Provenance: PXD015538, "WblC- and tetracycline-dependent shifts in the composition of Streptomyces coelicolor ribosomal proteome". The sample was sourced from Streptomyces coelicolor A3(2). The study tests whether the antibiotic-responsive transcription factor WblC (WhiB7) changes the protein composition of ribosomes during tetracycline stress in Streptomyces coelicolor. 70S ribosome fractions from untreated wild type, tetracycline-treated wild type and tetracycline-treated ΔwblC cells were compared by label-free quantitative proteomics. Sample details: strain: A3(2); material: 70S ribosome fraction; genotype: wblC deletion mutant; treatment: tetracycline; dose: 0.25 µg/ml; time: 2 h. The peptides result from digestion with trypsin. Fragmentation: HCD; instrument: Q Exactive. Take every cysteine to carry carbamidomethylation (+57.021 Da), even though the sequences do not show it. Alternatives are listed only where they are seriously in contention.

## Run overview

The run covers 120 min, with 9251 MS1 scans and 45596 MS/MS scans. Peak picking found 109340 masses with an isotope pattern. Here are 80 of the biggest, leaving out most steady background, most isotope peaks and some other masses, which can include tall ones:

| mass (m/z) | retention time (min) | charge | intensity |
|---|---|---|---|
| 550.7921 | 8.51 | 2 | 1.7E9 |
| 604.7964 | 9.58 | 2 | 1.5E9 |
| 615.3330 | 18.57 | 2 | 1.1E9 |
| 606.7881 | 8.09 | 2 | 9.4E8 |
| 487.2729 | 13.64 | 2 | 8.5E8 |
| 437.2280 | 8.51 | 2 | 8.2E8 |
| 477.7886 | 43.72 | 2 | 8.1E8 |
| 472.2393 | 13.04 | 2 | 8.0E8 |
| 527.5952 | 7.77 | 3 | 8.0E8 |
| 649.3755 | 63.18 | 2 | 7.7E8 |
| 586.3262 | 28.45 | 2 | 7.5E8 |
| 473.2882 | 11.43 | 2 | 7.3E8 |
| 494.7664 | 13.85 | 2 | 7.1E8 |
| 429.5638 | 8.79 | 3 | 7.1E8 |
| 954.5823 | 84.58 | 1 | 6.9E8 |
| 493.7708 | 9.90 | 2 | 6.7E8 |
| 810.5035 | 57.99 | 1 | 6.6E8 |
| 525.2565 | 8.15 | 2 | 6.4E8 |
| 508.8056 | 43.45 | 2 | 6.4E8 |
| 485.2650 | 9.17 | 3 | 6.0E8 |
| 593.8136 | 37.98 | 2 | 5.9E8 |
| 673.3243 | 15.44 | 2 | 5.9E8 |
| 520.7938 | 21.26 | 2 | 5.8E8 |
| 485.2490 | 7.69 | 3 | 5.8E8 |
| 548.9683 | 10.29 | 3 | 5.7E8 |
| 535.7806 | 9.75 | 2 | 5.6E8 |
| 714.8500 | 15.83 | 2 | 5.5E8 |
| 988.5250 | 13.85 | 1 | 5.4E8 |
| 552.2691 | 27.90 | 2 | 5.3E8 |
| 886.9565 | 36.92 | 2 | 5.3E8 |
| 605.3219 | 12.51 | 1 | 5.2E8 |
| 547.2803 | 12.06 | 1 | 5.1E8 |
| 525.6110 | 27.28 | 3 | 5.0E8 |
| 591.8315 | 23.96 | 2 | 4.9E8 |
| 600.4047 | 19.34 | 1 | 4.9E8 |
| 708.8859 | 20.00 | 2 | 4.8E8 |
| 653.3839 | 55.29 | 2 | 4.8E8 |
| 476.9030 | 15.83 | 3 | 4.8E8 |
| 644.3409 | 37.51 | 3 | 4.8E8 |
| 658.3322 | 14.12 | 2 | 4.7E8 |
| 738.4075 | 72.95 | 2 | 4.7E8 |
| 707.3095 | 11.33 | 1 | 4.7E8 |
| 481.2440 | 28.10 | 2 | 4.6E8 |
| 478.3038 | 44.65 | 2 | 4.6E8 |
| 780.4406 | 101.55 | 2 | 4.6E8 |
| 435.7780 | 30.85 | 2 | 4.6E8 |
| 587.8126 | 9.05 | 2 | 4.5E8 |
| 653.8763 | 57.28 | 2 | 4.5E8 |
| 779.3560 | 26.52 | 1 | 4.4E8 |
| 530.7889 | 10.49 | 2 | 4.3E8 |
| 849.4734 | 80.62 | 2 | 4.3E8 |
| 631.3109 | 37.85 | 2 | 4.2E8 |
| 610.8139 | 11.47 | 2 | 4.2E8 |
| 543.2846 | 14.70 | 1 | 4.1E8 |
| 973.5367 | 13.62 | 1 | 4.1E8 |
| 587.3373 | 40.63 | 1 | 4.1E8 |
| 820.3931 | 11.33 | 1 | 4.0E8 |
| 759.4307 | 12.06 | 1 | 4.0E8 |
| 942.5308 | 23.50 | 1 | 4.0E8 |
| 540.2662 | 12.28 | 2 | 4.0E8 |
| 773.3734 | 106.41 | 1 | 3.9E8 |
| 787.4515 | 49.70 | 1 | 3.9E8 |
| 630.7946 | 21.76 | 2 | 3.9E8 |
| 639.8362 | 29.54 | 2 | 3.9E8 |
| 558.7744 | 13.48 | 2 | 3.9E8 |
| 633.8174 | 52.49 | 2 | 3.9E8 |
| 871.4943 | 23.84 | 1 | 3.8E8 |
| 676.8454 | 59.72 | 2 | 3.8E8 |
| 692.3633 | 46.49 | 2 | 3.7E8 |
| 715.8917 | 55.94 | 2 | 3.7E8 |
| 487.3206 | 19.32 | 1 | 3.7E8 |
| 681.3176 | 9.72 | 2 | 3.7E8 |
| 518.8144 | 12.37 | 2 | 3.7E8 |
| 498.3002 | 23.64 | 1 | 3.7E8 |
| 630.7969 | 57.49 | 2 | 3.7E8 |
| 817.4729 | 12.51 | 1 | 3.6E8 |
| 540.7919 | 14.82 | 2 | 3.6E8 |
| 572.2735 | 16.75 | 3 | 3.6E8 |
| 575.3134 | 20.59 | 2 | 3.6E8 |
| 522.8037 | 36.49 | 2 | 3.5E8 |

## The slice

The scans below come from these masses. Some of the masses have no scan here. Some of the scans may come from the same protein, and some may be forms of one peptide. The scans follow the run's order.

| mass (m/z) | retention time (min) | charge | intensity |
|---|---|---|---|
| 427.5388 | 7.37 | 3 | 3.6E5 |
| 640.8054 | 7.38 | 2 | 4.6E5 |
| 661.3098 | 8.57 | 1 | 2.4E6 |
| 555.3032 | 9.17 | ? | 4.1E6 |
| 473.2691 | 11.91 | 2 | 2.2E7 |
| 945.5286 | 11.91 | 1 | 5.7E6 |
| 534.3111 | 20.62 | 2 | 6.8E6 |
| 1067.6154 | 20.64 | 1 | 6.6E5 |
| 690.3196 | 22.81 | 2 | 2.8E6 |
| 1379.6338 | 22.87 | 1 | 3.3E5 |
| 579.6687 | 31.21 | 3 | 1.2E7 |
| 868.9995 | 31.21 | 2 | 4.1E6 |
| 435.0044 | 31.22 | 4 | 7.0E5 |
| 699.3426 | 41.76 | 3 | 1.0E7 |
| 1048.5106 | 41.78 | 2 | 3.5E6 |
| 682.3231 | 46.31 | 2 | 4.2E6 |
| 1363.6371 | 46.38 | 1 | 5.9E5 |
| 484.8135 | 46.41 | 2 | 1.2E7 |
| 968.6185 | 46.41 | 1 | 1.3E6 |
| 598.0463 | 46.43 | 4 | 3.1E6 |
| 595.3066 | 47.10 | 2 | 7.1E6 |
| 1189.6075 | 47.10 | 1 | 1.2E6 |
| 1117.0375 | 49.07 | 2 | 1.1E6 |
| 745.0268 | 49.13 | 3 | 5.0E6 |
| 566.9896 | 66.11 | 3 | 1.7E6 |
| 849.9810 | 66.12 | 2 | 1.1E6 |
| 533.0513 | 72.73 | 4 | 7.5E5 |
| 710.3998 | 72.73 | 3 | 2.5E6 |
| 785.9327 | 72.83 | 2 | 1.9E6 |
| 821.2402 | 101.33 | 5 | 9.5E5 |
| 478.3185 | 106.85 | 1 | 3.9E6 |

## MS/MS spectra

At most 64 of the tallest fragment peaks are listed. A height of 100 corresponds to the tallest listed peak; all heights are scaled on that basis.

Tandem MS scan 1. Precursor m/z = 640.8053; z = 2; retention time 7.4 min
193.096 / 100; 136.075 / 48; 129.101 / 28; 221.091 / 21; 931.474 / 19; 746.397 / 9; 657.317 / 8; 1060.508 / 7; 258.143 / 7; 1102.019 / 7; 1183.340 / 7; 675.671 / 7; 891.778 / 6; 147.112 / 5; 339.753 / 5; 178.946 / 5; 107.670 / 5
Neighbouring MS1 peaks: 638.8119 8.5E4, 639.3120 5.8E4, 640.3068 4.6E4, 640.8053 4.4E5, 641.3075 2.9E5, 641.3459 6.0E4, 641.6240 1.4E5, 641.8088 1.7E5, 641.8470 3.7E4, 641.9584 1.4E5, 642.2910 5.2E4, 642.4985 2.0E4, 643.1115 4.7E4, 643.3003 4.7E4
Matched peaks: 129.10 = y1-H2O, 136.08 = Y immonium, 147.11 = y1, 193.10 = a2, 221.09 = b2, 258.14 = y2-NH3, 746.40 = y6, 931.47 = y8, 1060.51 = y9
Proposed peptide: GYEGQDEKVQK
Confidence: probable, 90%
Source protein: DNA-directed RNA polymerase subunit beta' (rpoC, Q8CJT1)

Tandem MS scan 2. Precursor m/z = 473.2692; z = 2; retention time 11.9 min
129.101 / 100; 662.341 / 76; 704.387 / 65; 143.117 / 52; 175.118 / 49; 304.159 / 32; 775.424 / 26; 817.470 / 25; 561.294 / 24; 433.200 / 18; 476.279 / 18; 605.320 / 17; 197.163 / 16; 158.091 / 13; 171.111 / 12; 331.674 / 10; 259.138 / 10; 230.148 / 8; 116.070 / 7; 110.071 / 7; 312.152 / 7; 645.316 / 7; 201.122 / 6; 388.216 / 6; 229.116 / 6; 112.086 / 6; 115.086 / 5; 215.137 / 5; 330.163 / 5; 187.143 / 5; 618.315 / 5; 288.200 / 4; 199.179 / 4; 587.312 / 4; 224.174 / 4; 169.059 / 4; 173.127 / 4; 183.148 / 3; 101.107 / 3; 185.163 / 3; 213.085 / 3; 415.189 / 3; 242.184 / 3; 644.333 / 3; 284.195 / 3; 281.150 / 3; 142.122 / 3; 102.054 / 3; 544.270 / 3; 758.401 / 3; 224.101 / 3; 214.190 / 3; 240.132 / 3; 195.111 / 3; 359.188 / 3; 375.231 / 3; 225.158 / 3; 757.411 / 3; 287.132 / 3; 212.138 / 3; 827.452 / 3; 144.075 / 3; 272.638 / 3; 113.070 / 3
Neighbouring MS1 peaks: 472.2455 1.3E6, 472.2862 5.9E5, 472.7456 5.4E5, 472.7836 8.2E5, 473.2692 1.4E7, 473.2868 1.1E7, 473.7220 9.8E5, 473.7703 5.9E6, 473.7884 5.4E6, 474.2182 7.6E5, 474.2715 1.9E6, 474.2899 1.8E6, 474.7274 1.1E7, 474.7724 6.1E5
Matched peaks: 101.11 = K immonium, 102.05 = E immonium, 112.09 = R-NH3 immonium, 143.12 = a2, 158.09 = y1-NH3, 171.11 = b2, 175.12 = y1, 187.14 = internal-IT-CO, 212.14 = internal-TK-H2O, 215.14 = internal-IT, 230.15 = internal-TK, 272.64 = y4-NH3²⁺, 281.15 = y4²⁺, 284.20 = b3, 287.13 = y2-NH3, 304.16 = y2, 331.67 = y5²⁺, 359.19 = internal-TKE, 388.22 = y6²⁺, 415.19 = y3-H2O, 433.20 = y3, 544.27 = y4-NH3, 561.29 = y4, 644.33 = y5-H2O, 645.32 = y5-NH3, 662.34 = y5, 757.41 = y6-H2O, 758.40 = y6-NH3, 775.42 = y6
Proposed peptide: GLITKEER
Confidence: secure, 99%
Source protein: DNA-directed RNA polymerase subunit beta' (rpoC, Q8CJT1)
Likely interfering peptide: KIVETVTR (2+, m/z 473.29): 242.18 = b2, 375.23 = y3, 476.28 = y4, 605.32 = y5, 704.39 = y6, 817.47 = y7

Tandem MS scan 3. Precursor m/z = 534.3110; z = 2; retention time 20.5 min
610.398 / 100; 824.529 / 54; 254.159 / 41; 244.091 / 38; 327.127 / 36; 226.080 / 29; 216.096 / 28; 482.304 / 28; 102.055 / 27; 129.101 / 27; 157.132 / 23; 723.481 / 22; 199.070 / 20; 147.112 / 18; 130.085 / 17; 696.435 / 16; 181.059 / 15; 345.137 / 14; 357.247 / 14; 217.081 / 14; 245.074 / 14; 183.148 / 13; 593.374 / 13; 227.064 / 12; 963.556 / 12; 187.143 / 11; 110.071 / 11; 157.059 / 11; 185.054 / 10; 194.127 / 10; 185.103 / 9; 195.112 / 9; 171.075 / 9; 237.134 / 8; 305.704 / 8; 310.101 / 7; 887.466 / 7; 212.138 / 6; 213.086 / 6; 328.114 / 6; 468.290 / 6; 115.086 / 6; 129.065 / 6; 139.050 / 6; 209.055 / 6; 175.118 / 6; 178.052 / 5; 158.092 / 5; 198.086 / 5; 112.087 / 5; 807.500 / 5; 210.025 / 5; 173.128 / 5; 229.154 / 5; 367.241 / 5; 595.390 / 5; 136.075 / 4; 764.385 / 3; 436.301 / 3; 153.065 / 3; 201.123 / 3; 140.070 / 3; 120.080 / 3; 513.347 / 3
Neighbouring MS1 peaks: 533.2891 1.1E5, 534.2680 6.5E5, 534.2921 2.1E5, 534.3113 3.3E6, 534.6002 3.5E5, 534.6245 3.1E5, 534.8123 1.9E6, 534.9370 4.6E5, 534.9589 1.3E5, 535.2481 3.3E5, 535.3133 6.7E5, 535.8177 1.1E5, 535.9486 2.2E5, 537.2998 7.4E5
Matched peaks: 102.06 = E immonium, 112.09 = R-NH3 immonium, 129.10 = y1-H2O, 130.09 = y1-NH3, 147.11 = y1, 216.10 = a2, 226.08 = b2-H2O, 227.06 = b2-NH3, 244.09 = b2, 254.16 = internal-PR, 305.70 = y5²⁺, 327.13 = b3-H2O, 328.11 = b3-NH3, 345.14 = b3, 357.25 = y3, 367.24 = internal-IPR, 468.29 = internal-TIPR, 513.35 = y4, 593.37 = y5-NH3, 610.40 = y5, 723.48 = y6, 807.50 = y7-NH3, 824.53 = y7
Proposed peptide: NETIPRPIK
Confidence: secure, 99%
Source protein: DNA-directed RNA polymerase subunit beta' (rpoC, Q8CJT1)

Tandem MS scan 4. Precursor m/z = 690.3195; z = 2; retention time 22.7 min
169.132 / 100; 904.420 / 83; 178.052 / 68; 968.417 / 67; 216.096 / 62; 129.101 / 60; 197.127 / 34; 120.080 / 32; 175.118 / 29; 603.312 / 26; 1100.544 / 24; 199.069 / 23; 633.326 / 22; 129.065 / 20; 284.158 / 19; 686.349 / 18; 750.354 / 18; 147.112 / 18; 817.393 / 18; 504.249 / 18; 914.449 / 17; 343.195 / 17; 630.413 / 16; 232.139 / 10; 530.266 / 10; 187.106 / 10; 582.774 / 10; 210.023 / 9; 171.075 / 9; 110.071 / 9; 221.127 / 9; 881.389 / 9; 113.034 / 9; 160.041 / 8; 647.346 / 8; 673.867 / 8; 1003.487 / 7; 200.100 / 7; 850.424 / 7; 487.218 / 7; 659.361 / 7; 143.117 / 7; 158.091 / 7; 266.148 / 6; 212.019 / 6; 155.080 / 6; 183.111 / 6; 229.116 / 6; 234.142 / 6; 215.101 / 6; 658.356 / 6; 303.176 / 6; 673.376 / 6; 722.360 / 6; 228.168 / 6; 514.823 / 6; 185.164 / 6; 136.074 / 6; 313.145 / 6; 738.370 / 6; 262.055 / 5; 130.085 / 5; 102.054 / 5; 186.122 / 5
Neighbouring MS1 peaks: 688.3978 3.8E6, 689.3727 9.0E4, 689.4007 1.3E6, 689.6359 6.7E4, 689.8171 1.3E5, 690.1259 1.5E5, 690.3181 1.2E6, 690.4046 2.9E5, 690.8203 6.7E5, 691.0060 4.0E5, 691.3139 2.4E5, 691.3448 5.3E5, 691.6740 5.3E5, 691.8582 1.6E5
Matched peaks: 158.09 = y1-NH3, 175.12 = y1, 199.07 = b2-NH3, 216.10 = b2, 266.15 = internal-PVS-H2O, 284.16 = internal-PVS, 303.18 = y3, 313.15 = b3, 487.22 = y5-NH3, 504.25 = y5, 582.77 = y11²⁺, 603.31 = y6, 686.35 = y7-CH4SO, 750.35 = y7, 817.39 = y8-CH4SO, 881.39 = y8, 904.42 = y9-CH4SO, 968.42 = y9, 1003.49 = y10-CH4SO, 1100.54 = y11-CH4SO
Proposed peptide: TNPVSMM[+15.9949]VNSGAR
Confidence: probable, 95%
Source protein: DNA-directed RNA polymerase subunit beta' (rpoC, Q8CJT1)

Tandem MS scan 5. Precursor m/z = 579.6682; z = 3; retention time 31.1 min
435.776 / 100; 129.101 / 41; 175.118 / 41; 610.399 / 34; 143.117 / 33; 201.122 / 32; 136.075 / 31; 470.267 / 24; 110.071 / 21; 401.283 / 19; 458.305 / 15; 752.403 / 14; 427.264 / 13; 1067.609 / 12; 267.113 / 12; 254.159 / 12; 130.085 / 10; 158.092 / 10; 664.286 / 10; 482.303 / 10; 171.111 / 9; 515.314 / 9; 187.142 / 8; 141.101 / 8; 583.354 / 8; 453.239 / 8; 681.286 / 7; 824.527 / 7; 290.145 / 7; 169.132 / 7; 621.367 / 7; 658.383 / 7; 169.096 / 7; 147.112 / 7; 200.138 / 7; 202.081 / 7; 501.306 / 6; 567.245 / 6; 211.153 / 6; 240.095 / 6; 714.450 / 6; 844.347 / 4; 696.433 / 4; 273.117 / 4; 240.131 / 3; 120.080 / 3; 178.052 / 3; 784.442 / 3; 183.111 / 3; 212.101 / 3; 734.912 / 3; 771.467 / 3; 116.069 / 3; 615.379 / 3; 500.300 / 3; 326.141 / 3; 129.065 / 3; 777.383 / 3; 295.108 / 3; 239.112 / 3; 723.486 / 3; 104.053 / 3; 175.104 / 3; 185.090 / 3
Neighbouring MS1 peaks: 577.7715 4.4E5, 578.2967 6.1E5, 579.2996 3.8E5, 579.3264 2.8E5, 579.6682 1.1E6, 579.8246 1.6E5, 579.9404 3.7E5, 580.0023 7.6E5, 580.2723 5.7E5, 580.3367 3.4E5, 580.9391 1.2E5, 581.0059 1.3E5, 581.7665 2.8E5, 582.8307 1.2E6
Compared with scan 3, this peptide measures about 669.38 Da heavier. The peaks in common include that scan's y1, y5, y6 and y7.
Matched peaks: 129.10 = y1-H2O, 130.09 = y1-NH3, 143.12 = a2, 147.11 = y1, 171.11 = b2, 453.24 = b5-H2O, 610.40 = y5, 723.49 = y6, 824.53 = y7, 1067.61 = y9
Proposed peptide: GLVSNAKNETIPRPIK
Confidence: probable, 90%
Source protein: DNA-directed RNA polymerase subunit beta' (rpoC, Q8CJT1)

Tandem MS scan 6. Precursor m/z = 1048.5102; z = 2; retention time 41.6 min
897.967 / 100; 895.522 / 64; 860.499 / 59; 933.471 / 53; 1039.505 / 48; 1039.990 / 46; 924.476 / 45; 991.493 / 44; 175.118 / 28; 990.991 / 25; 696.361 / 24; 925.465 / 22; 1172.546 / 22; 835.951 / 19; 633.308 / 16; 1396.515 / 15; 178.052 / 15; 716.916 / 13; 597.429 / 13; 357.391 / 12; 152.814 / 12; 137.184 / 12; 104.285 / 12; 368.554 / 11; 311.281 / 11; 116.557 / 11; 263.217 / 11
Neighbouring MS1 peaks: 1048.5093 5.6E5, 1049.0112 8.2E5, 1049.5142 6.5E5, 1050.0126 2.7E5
Matched peaks: 175.12 = y1, 696.36 = y6, 897.97 = y16²⁺, 924.48 = y8, 990.99 = y18²⁺, 991.49 = y18²⁺ iso1, 1039.51 = y9, 1039.99 = precursor-NH3²⁺, 1172.55 = b11
Proposed peptide: DADGTLRKAEDVETSVYAR
Confidence: probable, 90%
Source protein: DNA-directed RNA polymerase subunit beta' (rpoC, Q8CJT1)

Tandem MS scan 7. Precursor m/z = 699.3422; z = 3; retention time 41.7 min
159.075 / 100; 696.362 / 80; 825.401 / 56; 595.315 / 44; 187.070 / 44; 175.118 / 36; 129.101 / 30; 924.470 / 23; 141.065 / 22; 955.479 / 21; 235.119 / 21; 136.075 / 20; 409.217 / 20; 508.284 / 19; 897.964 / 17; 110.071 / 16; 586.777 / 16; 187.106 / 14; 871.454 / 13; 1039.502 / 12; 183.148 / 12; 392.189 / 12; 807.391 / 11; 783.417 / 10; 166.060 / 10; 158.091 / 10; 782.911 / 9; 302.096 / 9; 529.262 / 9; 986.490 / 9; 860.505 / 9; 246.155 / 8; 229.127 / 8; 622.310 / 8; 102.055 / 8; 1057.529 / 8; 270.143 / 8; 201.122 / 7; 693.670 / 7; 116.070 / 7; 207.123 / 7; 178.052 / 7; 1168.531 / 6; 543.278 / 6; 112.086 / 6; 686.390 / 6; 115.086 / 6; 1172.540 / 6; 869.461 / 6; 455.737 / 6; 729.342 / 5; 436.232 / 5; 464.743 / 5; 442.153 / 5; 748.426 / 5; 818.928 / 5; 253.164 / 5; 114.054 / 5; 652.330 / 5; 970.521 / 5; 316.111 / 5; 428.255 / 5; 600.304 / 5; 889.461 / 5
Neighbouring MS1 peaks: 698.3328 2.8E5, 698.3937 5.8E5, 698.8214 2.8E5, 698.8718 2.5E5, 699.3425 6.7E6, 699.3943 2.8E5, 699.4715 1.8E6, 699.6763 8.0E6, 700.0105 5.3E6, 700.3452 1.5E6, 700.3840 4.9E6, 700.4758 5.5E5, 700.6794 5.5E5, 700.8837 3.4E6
The same neutral mass as scan 6, in a different charge state and at about the same time. The peaks in common include scan 6's b11, y1, y6, y8, y9 and y16²⁺.
Matched peaks: 102.06 = E immonium, 112.09 = R-NH3 immonium, 136.08 = Y immonium, 158.09 = y1-NH3, 159.08 = a2, 175.12 = y1, 187.07 = b2, 187.11 = internal-SV, 229.13 = y2-NH3, 246.16 = y2, 302.10 = b3, 316.11 = internal-AED, 392.19 = y3-NH3, 409.22 = y3, 428.26 = internal-GTLR, 442.15 = b5-H2O, 455.74 = b9-H2O²⁺, 464.74 = b9²⁺, 508.28 = y4, 529.26 = b10²⁺, 586.78 = b11²⁺, 595.32 = y5, 693.67 = precursor-NH3³⁺, 696.36 = y6, 729.34 = b7, 807.39 = y7-H2O, 818.93 = y14²⁺, 825.40 = y7, 869.46 = y15²⁺, 897.96 = y16²⁺, 924.47 = y8, 955.48 = y17²⁺, 1039.50 = y9, 1057.53 = b10, 1168.53 = y10, 1172.54 = b11
Proposed peptide: DADGTLRKAEDVETSVYAR
Confidence: secure, 99%
Source protein: DNA-directed RNA polymerase subunit beta' (rpoC, Q8CJT1)

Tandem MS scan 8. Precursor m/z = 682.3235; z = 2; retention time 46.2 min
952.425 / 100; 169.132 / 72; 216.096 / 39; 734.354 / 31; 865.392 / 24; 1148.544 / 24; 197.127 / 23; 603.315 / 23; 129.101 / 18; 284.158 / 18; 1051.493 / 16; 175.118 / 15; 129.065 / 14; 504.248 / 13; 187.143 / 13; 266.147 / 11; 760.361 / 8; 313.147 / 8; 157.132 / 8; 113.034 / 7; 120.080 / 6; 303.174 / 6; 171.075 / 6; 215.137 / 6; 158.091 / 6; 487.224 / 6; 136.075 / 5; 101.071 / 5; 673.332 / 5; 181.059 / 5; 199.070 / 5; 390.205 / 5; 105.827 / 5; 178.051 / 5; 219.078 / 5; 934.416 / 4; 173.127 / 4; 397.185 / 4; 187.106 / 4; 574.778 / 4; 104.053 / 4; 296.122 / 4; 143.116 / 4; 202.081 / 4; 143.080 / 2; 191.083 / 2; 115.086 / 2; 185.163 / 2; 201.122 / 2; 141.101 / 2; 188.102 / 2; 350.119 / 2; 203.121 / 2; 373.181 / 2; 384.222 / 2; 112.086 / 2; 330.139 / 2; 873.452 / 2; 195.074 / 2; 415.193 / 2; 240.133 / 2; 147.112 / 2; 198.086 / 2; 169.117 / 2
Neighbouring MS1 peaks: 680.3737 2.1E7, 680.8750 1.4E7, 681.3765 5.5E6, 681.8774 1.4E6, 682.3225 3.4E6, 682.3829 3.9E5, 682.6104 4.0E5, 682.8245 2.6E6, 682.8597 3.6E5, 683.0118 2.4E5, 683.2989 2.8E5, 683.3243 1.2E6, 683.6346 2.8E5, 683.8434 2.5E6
Compared with scan 4, the neutral mass is about 15.99 Da lighter. The peaks in common include that scan's b2, b3, y1, y3, y5 and y6. Moved by the same mass, divided by the ion's charge: that scan's y7 to 734.35, y8 to 865.39, y9 to 952.43, y11²⁺ to 574.78.
Matched peaks: 101.07 = internal-GA-CO, 104.05 = M immonium, 112.09 = R-NH3 immonium, 129.07 = internal-GA, 158.09 = y1-NH3, 169.13 = internal-PV-CO, 175.12 = y1, 187.11 = internal-VS, 188.10 = a2, 191.08 = internal-SM-CO, 197.13 = internal-PV, 198.09 = b2-H2O, 199.07 = b2-NH3, 202.08 = internal-NS, 216.10 = b2, 219.08 = internal-SM, 266.15 = internal-PVS-H2O, 284.16 = internal-PVS, 296.12 = b3-NH3, 303.17 = y3, 313.15 = b3, 330.14 = internal-NSGA, 350.12 = internal-SMM, 373.18 = y4-NH3, 390.21 = y4, 487.22 = y5-NH3, 504.25 = y5, 574.78 = y11²⁺, 603.32 = y6, 734.35 = y7, 865.39 = y8, 934.42 = y9-H2O, 952.43 = y9, 1051.49 = y10, 1148.54 = y11
Proposed peptide: TNPVSMMVNSGAR
Confidence: secure, 99%
Source protein: DNA-directed RNA polymerase subunit beta' (rpoC, Q8CJT1)

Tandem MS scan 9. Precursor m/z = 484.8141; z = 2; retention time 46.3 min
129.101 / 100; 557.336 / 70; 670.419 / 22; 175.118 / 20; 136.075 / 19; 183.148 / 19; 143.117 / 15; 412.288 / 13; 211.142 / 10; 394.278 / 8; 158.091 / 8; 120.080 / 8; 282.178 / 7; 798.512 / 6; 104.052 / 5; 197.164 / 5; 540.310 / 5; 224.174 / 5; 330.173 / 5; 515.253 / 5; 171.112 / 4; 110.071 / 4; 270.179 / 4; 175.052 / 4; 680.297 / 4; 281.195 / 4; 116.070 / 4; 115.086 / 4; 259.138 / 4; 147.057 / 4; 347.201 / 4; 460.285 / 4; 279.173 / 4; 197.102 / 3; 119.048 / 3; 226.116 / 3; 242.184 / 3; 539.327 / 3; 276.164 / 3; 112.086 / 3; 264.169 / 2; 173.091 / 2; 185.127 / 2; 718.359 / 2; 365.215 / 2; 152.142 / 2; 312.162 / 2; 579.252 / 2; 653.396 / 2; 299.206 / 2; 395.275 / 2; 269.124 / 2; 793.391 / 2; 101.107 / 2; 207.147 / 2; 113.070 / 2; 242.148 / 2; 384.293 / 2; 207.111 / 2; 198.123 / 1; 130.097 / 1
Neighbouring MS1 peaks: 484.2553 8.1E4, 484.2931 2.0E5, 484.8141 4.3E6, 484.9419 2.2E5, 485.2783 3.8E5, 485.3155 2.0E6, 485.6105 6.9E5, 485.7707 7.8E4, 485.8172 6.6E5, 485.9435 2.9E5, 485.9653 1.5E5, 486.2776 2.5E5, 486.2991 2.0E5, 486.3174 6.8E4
Matched peaks: 101.11 = K immonium, 112.09 = R-NH3 immonium, 143.12 = a2, 158.09 = y1-NH3, 171.11 = b2, 173.09 = internal-AT, 175.12 = y1, 183.15 = internal-LP-CO, 185.13 = internal-IA, 211.14 = internal-LP, 242.18 = internal-LK, 259.14 = y2-NH3, 276.16 = y2, 279.17 = y5²⁺, 281.20 = b3-H2O, 282.18 = b3-NH3, 299.21 = b3, 330.17 = y3-NH3, 347.20 = y3, 384.29 = a4, 394.28 = b4-H2O, 412.29 = b4, 460.29 = y4, 539.33 = y5-H2O, 540.31 = y5-NH3, 557.34 = y5, 653.40 = y6-NH3, 670.42 = y6, 798.51 = y7
Proposed peptide: GLKLPIATR
Confidence: secure, 99%
Source protein: DNA-directed RNA polymerase subunit beta' (rpoC, Q8CJT1)

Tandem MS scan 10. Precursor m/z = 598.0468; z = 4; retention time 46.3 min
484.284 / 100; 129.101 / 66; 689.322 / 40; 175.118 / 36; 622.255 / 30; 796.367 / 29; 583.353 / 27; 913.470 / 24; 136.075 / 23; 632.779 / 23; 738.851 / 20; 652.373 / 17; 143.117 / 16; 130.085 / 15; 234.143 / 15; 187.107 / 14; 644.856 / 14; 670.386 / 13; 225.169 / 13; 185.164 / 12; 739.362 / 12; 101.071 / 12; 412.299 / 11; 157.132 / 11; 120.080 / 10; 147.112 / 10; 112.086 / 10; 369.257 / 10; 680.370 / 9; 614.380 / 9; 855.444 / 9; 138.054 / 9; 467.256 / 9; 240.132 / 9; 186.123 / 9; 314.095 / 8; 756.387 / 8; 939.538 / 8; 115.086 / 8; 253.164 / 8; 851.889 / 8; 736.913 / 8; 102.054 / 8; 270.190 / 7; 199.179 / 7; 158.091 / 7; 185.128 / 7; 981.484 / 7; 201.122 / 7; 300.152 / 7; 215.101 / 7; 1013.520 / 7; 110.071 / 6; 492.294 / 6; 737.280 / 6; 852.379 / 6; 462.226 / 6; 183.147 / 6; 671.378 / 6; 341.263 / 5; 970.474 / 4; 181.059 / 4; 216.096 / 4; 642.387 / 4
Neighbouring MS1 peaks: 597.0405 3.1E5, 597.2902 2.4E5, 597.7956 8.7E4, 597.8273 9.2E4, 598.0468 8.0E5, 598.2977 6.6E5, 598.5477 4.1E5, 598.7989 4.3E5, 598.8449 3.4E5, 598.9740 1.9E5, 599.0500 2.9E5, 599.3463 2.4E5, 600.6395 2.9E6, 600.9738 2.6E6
Matched peaks: 101.07 = Q immonium, 102.05 = E immonium, 112.09 = R-NH3 immonium, 158.09 = y1-NH3, 175.12 = y1, 187.11 = internal-VS, 215.10 = internal-VD, 216.10 = internal-SQ, 253.16 = b2-NH3, 270.19 = b2, 341.26 = a3, 369.26 = b3, 462.23 = y4, 467.26 = b4-NH3, 484.28 = b4, 583.35 = b5, 622.26 = y5, 632.78 = y10²⁺, 642.39 = a6, 652.37 = b6-H2O, 670.39 = b6, 689.32 = y11²⁺, 737.28 = y6, 738.85 = y12²⁺, 796.37 = y13²⁺, 851.89 = y14-NH3²⁺, 913.47 = b8
Proposed peptide: RLVDVSQDVIIREEDCGTER
Confidence: secure, 99%
Source protein: DNA-directed RNA polymerase subunit beta' (rpoC, Q8CJT1)

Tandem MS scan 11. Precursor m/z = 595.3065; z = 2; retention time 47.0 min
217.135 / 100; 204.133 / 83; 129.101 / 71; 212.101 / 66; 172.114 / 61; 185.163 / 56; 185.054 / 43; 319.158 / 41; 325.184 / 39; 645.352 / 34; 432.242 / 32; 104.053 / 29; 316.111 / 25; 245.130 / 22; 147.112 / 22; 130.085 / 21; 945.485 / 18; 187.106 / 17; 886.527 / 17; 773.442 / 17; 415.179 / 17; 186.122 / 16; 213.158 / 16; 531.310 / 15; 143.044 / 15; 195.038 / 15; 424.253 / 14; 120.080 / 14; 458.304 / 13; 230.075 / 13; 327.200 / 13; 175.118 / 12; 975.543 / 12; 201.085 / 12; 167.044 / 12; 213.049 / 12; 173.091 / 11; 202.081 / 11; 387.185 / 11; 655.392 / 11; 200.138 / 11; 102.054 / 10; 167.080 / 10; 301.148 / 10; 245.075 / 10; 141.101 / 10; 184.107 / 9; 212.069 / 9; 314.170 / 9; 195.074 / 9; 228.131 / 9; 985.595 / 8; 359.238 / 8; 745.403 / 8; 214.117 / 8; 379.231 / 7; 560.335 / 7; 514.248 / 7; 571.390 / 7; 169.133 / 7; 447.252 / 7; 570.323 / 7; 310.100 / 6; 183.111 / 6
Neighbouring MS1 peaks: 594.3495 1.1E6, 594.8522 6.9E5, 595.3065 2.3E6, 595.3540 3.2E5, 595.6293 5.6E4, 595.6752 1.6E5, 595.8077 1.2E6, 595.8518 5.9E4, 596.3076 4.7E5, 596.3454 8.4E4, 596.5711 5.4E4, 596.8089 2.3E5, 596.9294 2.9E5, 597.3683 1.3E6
Matched peaks: 102.05 = E immonium, 104.05 = M immonium, 129.10 = y1-H2O, 130.09 = y1-NH3, 147.11 = y1, 186.12 = y2-H2O, 187.11 = y2-NH3, 204.13 = y2, 217.14 = a2, 245.13 = b2, 301.15 = y3-H2O, 314.17 = internal-LAE, 316.11 = internal-AED, 319.16 = y3, 415.18 = internal-AEDV, 432.24 = y4, 531.31 = y5, 745.40 = y7, 945.49 = y9
Proposed peptide: MLAEDVVIDGK
Confidence: secure, 99%
Source protein: DNA-directed RNA polymerase subunit beta' (rpoC, Q8CJT1)

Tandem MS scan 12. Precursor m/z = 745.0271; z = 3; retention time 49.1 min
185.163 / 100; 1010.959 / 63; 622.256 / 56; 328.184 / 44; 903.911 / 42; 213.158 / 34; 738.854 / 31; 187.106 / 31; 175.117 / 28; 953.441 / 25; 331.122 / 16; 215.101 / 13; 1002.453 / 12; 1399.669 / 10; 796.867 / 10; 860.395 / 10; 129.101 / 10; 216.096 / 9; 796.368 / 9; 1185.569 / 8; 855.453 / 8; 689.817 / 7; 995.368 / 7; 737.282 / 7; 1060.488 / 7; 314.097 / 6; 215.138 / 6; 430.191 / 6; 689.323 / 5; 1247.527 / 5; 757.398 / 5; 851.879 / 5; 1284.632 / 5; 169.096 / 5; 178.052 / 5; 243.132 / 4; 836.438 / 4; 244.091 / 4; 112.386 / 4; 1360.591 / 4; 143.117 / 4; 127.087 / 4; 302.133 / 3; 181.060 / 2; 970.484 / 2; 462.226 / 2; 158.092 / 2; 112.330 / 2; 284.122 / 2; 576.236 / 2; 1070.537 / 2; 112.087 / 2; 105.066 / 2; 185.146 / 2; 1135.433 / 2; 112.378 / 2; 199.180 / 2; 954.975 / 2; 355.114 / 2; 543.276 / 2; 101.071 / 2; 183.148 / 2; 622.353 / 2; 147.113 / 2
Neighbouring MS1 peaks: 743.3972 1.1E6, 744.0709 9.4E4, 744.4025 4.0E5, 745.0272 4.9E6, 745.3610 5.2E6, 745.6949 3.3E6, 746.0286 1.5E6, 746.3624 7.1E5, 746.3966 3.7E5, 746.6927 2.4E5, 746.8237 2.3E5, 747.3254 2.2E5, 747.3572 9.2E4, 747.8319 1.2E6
Against scan 10, the neutral mass is about 156.10 Da lighter. Recurring here: scan 10's y1, y4, y5, y6, y11²⁺, y12²⁺ and y13²⁺. Moved by the same mass: that scan's b3 to 213.16 (b2 here), b4 to 328.18 (b3 here).
Matched peaks: 101.07 = Q immonium, 112.09 = R-NH3 immonium, 158.09 = y1-NH3, 169.10 = internal-VS-H2O, 175.12 = y1, 185.16 = a2, 187.11 = internal-VS, 213.16 = b2, 215.10 = internal-VD, 216.10 = internal-SQ, 244.09 = internal-QD, 284.12 = internal-DVS-H2O, 302.13 = internal-DVS, 328.18 = b3, 331.12 = internal-SQD, 430.19 = internal-DVSQ, 462.23 = y4, 576.24 = y9²⁺, 622.26 = y5, 689.32 = y11²⁺, 737.28 = y6, 738.85 = y12²⁺, 796.37 = y13²⁺, 796.87 = y13²⁺ iso1, 851.88 = y14-NH3²⁺, 860.40 = y14²⁺, 903.91 = y15²⁺, 953.44 = y16²⁺, 995.37 = y8, 1010.96 = y17²⁺, 1060.49 = y18²⁺, 1247.53 = y10-NH3
Proposed peptide: LVDVSQDVIIREEDCGTER
Confidence: secure, 99%
Source protein: DNA-directed RNA polymerase subunit beta' (rpoC, Q8CJT1)

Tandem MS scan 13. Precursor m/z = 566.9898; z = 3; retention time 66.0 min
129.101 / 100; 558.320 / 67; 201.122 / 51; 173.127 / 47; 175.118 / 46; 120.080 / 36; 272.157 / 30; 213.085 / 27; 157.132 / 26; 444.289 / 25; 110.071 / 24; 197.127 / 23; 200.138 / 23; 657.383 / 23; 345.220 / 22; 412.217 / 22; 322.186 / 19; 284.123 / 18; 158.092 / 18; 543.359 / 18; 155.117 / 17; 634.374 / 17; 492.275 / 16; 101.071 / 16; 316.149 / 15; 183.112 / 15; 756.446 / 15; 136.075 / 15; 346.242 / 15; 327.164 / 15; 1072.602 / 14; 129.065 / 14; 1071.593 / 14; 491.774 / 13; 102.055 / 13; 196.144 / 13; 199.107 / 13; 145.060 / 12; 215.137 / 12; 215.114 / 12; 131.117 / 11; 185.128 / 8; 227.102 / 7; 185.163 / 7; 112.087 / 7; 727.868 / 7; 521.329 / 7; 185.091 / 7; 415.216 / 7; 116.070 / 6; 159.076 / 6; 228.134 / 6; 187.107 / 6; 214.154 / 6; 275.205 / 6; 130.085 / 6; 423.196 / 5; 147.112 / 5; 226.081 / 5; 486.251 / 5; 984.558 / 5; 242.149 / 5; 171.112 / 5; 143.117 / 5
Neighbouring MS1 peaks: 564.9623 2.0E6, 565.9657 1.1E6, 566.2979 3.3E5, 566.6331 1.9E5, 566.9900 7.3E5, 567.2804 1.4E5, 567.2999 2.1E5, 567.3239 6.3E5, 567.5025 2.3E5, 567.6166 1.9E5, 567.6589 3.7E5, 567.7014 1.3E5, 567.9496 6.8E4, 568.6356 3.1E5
Matched peaks: 129.10 = y1-H2O, 130.09 = y1-NH3, 145.06 = b2, 147.11 = y1, 275.21 = y2, 327.16 = b4-H2O, 346.24 = y3, 558.32 = y5, 657.38 = y6, 756.45 = y7, 984.56 = y9, 1071.59 = y10, 1072.60 = y10 iso1
Proposed peptide: SGVTVAISDIVVPDAKK
Confidence: secure, 99%
Source protein: DNA-directed RNA polymerase subunit beta' (rpoC, Q8CJT1)

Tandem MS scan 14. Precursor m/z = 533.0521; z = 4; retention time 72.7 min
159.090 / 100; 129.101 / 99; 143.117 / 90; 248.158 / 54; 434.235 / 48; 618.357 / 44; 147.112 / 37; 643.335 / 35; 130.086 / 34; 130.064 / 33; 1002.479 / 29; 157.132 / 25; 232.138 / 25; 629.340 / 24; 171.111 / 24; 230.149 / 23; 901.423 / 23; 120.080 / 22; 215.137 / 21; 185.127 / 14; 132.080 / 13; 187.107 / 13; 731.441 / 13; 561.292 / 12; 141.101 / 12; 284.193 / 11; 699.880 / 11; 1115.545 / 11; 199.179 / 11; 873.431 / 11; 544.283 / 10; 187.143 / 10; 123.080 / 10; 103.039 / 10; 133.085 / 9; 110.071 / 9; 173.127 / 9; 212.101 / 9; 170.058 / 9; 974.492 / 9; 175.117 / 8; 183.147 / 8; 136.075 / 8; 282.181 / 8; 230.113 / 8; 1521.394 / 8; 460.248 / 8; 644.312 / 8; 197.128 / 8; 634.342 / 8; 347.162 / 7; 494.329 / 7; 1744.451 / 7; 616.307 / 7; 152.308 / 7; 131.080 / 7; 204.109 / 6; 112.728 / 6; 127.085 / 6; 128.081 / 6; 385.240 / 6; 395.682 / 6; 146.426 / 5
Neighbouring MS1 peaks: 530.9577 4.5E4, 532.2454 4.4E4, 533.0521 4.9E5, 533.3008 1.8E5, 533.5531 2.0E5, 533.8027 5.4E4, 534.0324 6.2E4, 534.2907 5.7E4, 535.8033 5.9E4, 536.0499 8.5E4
Matched peaks: 129.10 = y1-H2O, 130.09 = y1-NH3, 143.12 = a2, 147.11 = y1, 157.13 = internal-IA-CO, 159.09 = W immonium, 171.11 = b2, 185.13 = internal-IA, 187.14 = internal-IT-CO, 197.13 = internal-IT-H2O, 212.10 = internal-TQ-H2O, 215.14 = internal-IT, 230.11 = internal-TQ, 230.15 = y2-H2O, 248.16 = y2, 284.19 = b3, 385.24 = b4, 434.24 = y3, 618.36 = y5, 643.34 = b11²⁺, 699.88 = b12²⁺, 731.44 = y6
Proposed peptide: GLITKEERTQELIAIWTK
Confidence: secure, 99%
Source protein: DNA-directed RNA polymerase subunit beta' (rpoC, Q8CJT1)

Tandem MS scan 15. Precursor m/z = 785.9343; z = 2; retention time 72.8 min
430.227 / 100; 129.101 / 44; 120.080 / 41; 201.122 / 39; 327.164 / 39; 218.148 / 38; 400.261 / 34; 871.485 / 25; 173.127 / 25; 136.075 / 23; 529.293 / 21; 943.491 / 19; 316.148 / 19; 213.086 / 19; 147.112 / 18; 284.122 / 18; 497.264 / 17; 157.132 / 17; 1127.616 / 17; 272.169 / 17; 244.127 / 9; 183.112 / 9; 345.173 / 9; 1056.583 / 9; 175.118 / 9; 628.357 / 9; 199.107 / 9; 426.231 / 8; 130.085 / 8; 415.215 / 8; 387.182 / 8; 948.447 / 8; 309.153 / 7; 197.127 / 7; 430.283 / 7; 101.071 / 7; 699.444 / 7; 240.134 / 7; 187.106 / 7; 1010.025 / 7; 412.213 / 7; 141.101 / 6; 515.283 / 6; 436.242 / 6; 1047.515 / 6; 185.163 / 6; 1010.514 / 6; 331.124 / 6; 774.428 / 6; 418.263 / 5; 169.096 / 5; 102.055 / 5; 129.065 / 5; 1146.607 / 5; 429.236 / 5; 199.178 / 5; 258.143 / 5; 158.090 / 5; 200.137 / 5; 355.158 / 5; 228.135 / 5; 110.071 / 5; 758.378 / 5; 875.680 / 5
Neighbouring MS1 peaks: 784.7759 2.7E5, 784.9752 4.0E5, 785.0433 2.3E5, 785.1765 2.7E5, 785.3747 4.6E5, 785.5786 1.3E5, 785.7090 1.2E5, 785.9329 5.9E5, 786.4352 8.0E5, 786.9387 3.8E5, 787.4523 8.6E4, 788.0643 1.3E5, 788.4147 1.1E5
Against scan 13, the neutral mass is about 128.09 Da lighter. Recurring here: that scan's y1. Shifted by that mass: scan 13's y3 to 218.15 (y2 here), y5 to 430.23 (y4 here), y6 to 529.29 (y5 here).
Matched peaks: 129.10 = y1-H2O, 130.09 = y1-NH3, 147.11 = y1, 197.13 = internal-VP, 200.14 = y2-H2O, 201.12 = y2-NH3, 213.09 = internal-PD, 218.15 = y2, 240.13 = internal-GVT-H2O, 244.13 = b3, 258.14 = internal-GVT, 284.12 = internal-PDA, 316.15 = y3-NH3, 327.16 = b4-H2O, 345.17 = b4, 387.18 = internal-AISD, 412.21 = y4-H2O, 415.22 = internal-SDIV, 426.23 = b5-H2O, 430.23 = y4, 497.26 = b6-H2O, 515.28 = b6, 529.29 = y5, 628.36 = b7, 943.49 = b10, 1056.58 = y10, 1127.62 = y11
Proposed peptide: SGVTVAISDIVVPDAK
Confidence: secure, 99%
Source protein: DNA-directed RNA polymerase subunit beta' (rpoC, Q8CJT1)

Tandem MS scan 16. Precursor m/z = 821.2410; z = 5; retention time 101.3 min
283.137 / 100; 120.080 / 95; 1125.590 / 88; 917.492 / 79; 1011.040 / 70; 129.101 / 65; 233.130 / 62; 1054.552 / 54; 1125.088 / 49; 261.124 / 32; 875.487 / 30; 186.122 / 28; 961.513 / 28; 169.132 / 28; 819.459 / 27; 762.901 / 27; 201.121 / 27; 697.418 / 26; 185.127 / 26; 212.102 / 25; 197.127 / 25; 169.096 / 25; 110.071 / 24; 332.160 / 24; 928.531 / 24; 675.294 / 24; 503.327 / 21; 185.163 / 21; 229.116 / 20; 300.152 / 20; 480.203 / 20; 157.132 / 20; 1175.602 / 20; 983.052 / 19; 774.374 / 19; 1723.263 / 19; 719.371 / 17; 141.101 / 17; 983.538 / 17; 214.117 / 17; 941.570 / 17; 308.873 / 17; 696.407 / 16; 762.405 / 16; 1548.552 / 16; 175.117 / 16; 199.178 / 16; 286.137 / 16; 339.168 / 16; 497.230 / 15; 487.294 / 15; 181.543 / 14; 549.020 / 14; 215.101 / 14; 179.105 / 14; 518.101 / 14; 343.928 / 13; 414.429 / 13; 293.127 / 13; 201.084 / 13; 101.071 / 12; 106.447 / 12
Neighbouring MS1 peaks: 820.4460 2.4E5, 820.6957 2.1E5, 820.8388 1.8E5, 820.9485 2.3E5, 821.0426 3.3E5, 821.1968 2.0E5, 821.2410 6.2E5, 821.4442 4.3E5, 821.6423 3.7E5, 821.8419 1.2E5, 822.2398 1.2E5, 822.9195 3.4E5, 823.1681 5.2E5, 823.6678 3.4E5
Matched peaks: 110.07 = H immonium, 175.12 = y1, 197.13 = b2-CH4SO, 233.13 = a2, 261.12 = b2, 283.14 = internal-PAN, 286.14 = internal-IDG, 300.15 = internal-IDA, 332.16 = b3, 497.23 = internal-PANVD, 503.33 = y4, 675.29 = b6, 762.41 = y14²⁺, 762.90 = y14²⁺ iso1, 875.49 = y16²⁺, 917.49 = y8, 1011.04 = y19²⁺, 1054.55 = y9, 1125.09 = y21²⁺, 1125.59 = y10
Proposed peptide: M[+15.9949]LAEDVVIDGKVIAPANVDLGDVLIDALVAHGVEEVKTR selected as M+2
Confidence: probable, 85%
Source protein: DNA-directed RNA polymerase subunit beta' (rpoC, Q8CJT1)

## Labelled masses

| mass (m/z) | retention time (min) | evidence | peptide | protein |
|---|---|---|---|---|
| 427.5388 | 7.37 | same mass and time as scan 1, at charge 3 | GYEGQDEKVQK | rpoC |
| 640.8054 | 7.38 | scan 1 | GYEGQDEKVQK | rpoC |
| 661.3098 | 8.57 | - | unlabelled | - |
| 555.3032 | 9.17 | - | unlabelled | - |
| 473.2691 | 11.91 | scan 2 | GLITKEER | rpoC |
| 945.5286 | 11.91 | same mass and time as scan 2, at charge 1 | GLITKEER | rpoC |
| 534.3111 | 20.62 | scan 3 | NETIPRPIK | rpoC |
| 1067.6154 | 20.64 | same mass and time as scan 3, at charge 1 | NETIPRPIK | rpoC |
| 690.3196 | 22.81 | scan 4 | TNPVSMM[+15.9949]VNSGAR | rpoC |
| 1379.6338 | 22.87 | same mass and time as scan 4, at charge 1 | TNPVSMM[+15.9949]VNSGAR | rpoC |
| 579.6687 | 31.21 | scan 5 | GLVSNAKNETIPRPIK | rpoC |
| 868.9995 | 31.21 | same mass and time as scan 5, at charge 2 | GLVSNAKNETIPRPIK | rpoC |
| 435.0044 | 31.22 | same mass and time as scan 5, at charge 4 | GLVSNAKNETIPRPIK | rpoC |
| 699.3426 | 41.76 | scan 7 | DADGTLRKAEDVETSVYAR | rpoC |
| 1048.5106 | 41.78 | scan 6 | DADGTLRKAEDVETSVYAR | rpoC |
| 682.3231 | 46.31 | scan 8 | TNPVSMMVNSGAR | rpoC |
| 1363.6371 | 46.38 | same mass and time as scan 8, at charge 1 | TNPVSMMVNSGAR | rpoC |
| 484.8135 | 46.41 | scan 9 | GLKLPIATR | rpoC |
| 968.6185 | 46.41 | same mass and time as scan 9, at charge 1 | GLKLPIATR | rpoC |
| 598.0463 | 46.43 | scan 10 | RLVDVSQDVIIREEDCGTER | rpoC |
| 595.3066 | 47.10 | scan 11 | MLAEDVVIDGK | rpoC |
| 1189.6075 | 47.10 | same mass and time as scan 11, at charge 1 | MLAEDVVIDGK | rpoC |
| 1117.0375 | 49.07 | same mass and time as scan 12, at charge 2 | LVDVSQDVIIREEDCGTER | rpoC |
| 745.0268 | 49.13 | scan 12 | LVDVSQDVIIREEDCGTER | rpoC |
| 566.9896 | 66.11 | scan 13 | SGVTVAISDIVVPDAKK | rpoC |
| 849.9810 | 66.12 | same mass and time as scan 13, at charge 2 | SGVTVAISDIVVPDAKK | rpoC |
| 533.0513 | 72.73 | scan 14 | GLITKEERTQELIAIWTK | rpoC |
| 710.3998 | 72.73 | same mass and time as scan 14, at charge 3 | GLITKEERTQELIAIWTK | rpoC |
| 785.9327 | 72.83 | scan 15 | SGVTVAISDIVVPDAK | rpoC |
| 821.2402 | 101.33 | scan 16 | M[+15.9949]LAEDVVIDGKVIAPANVDLGDVLIDALVAHGVEEVKTR selected as M+2 | rpoC |
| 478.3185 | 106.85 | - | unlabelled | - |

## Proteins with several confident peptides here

- Scans 1, 2, 3, 4, 5, 6, 7, 8, 9, 10, 11, 12, 13, 14, 15 and 16: 14 peptides of DNA-directed RNA polymerase subunit beta' (rpoC, Q8CJT1). These scans cover residues 722-738, 743-753, 758-775, 791-803, 817-832 and 871-957 of its 1299 residues.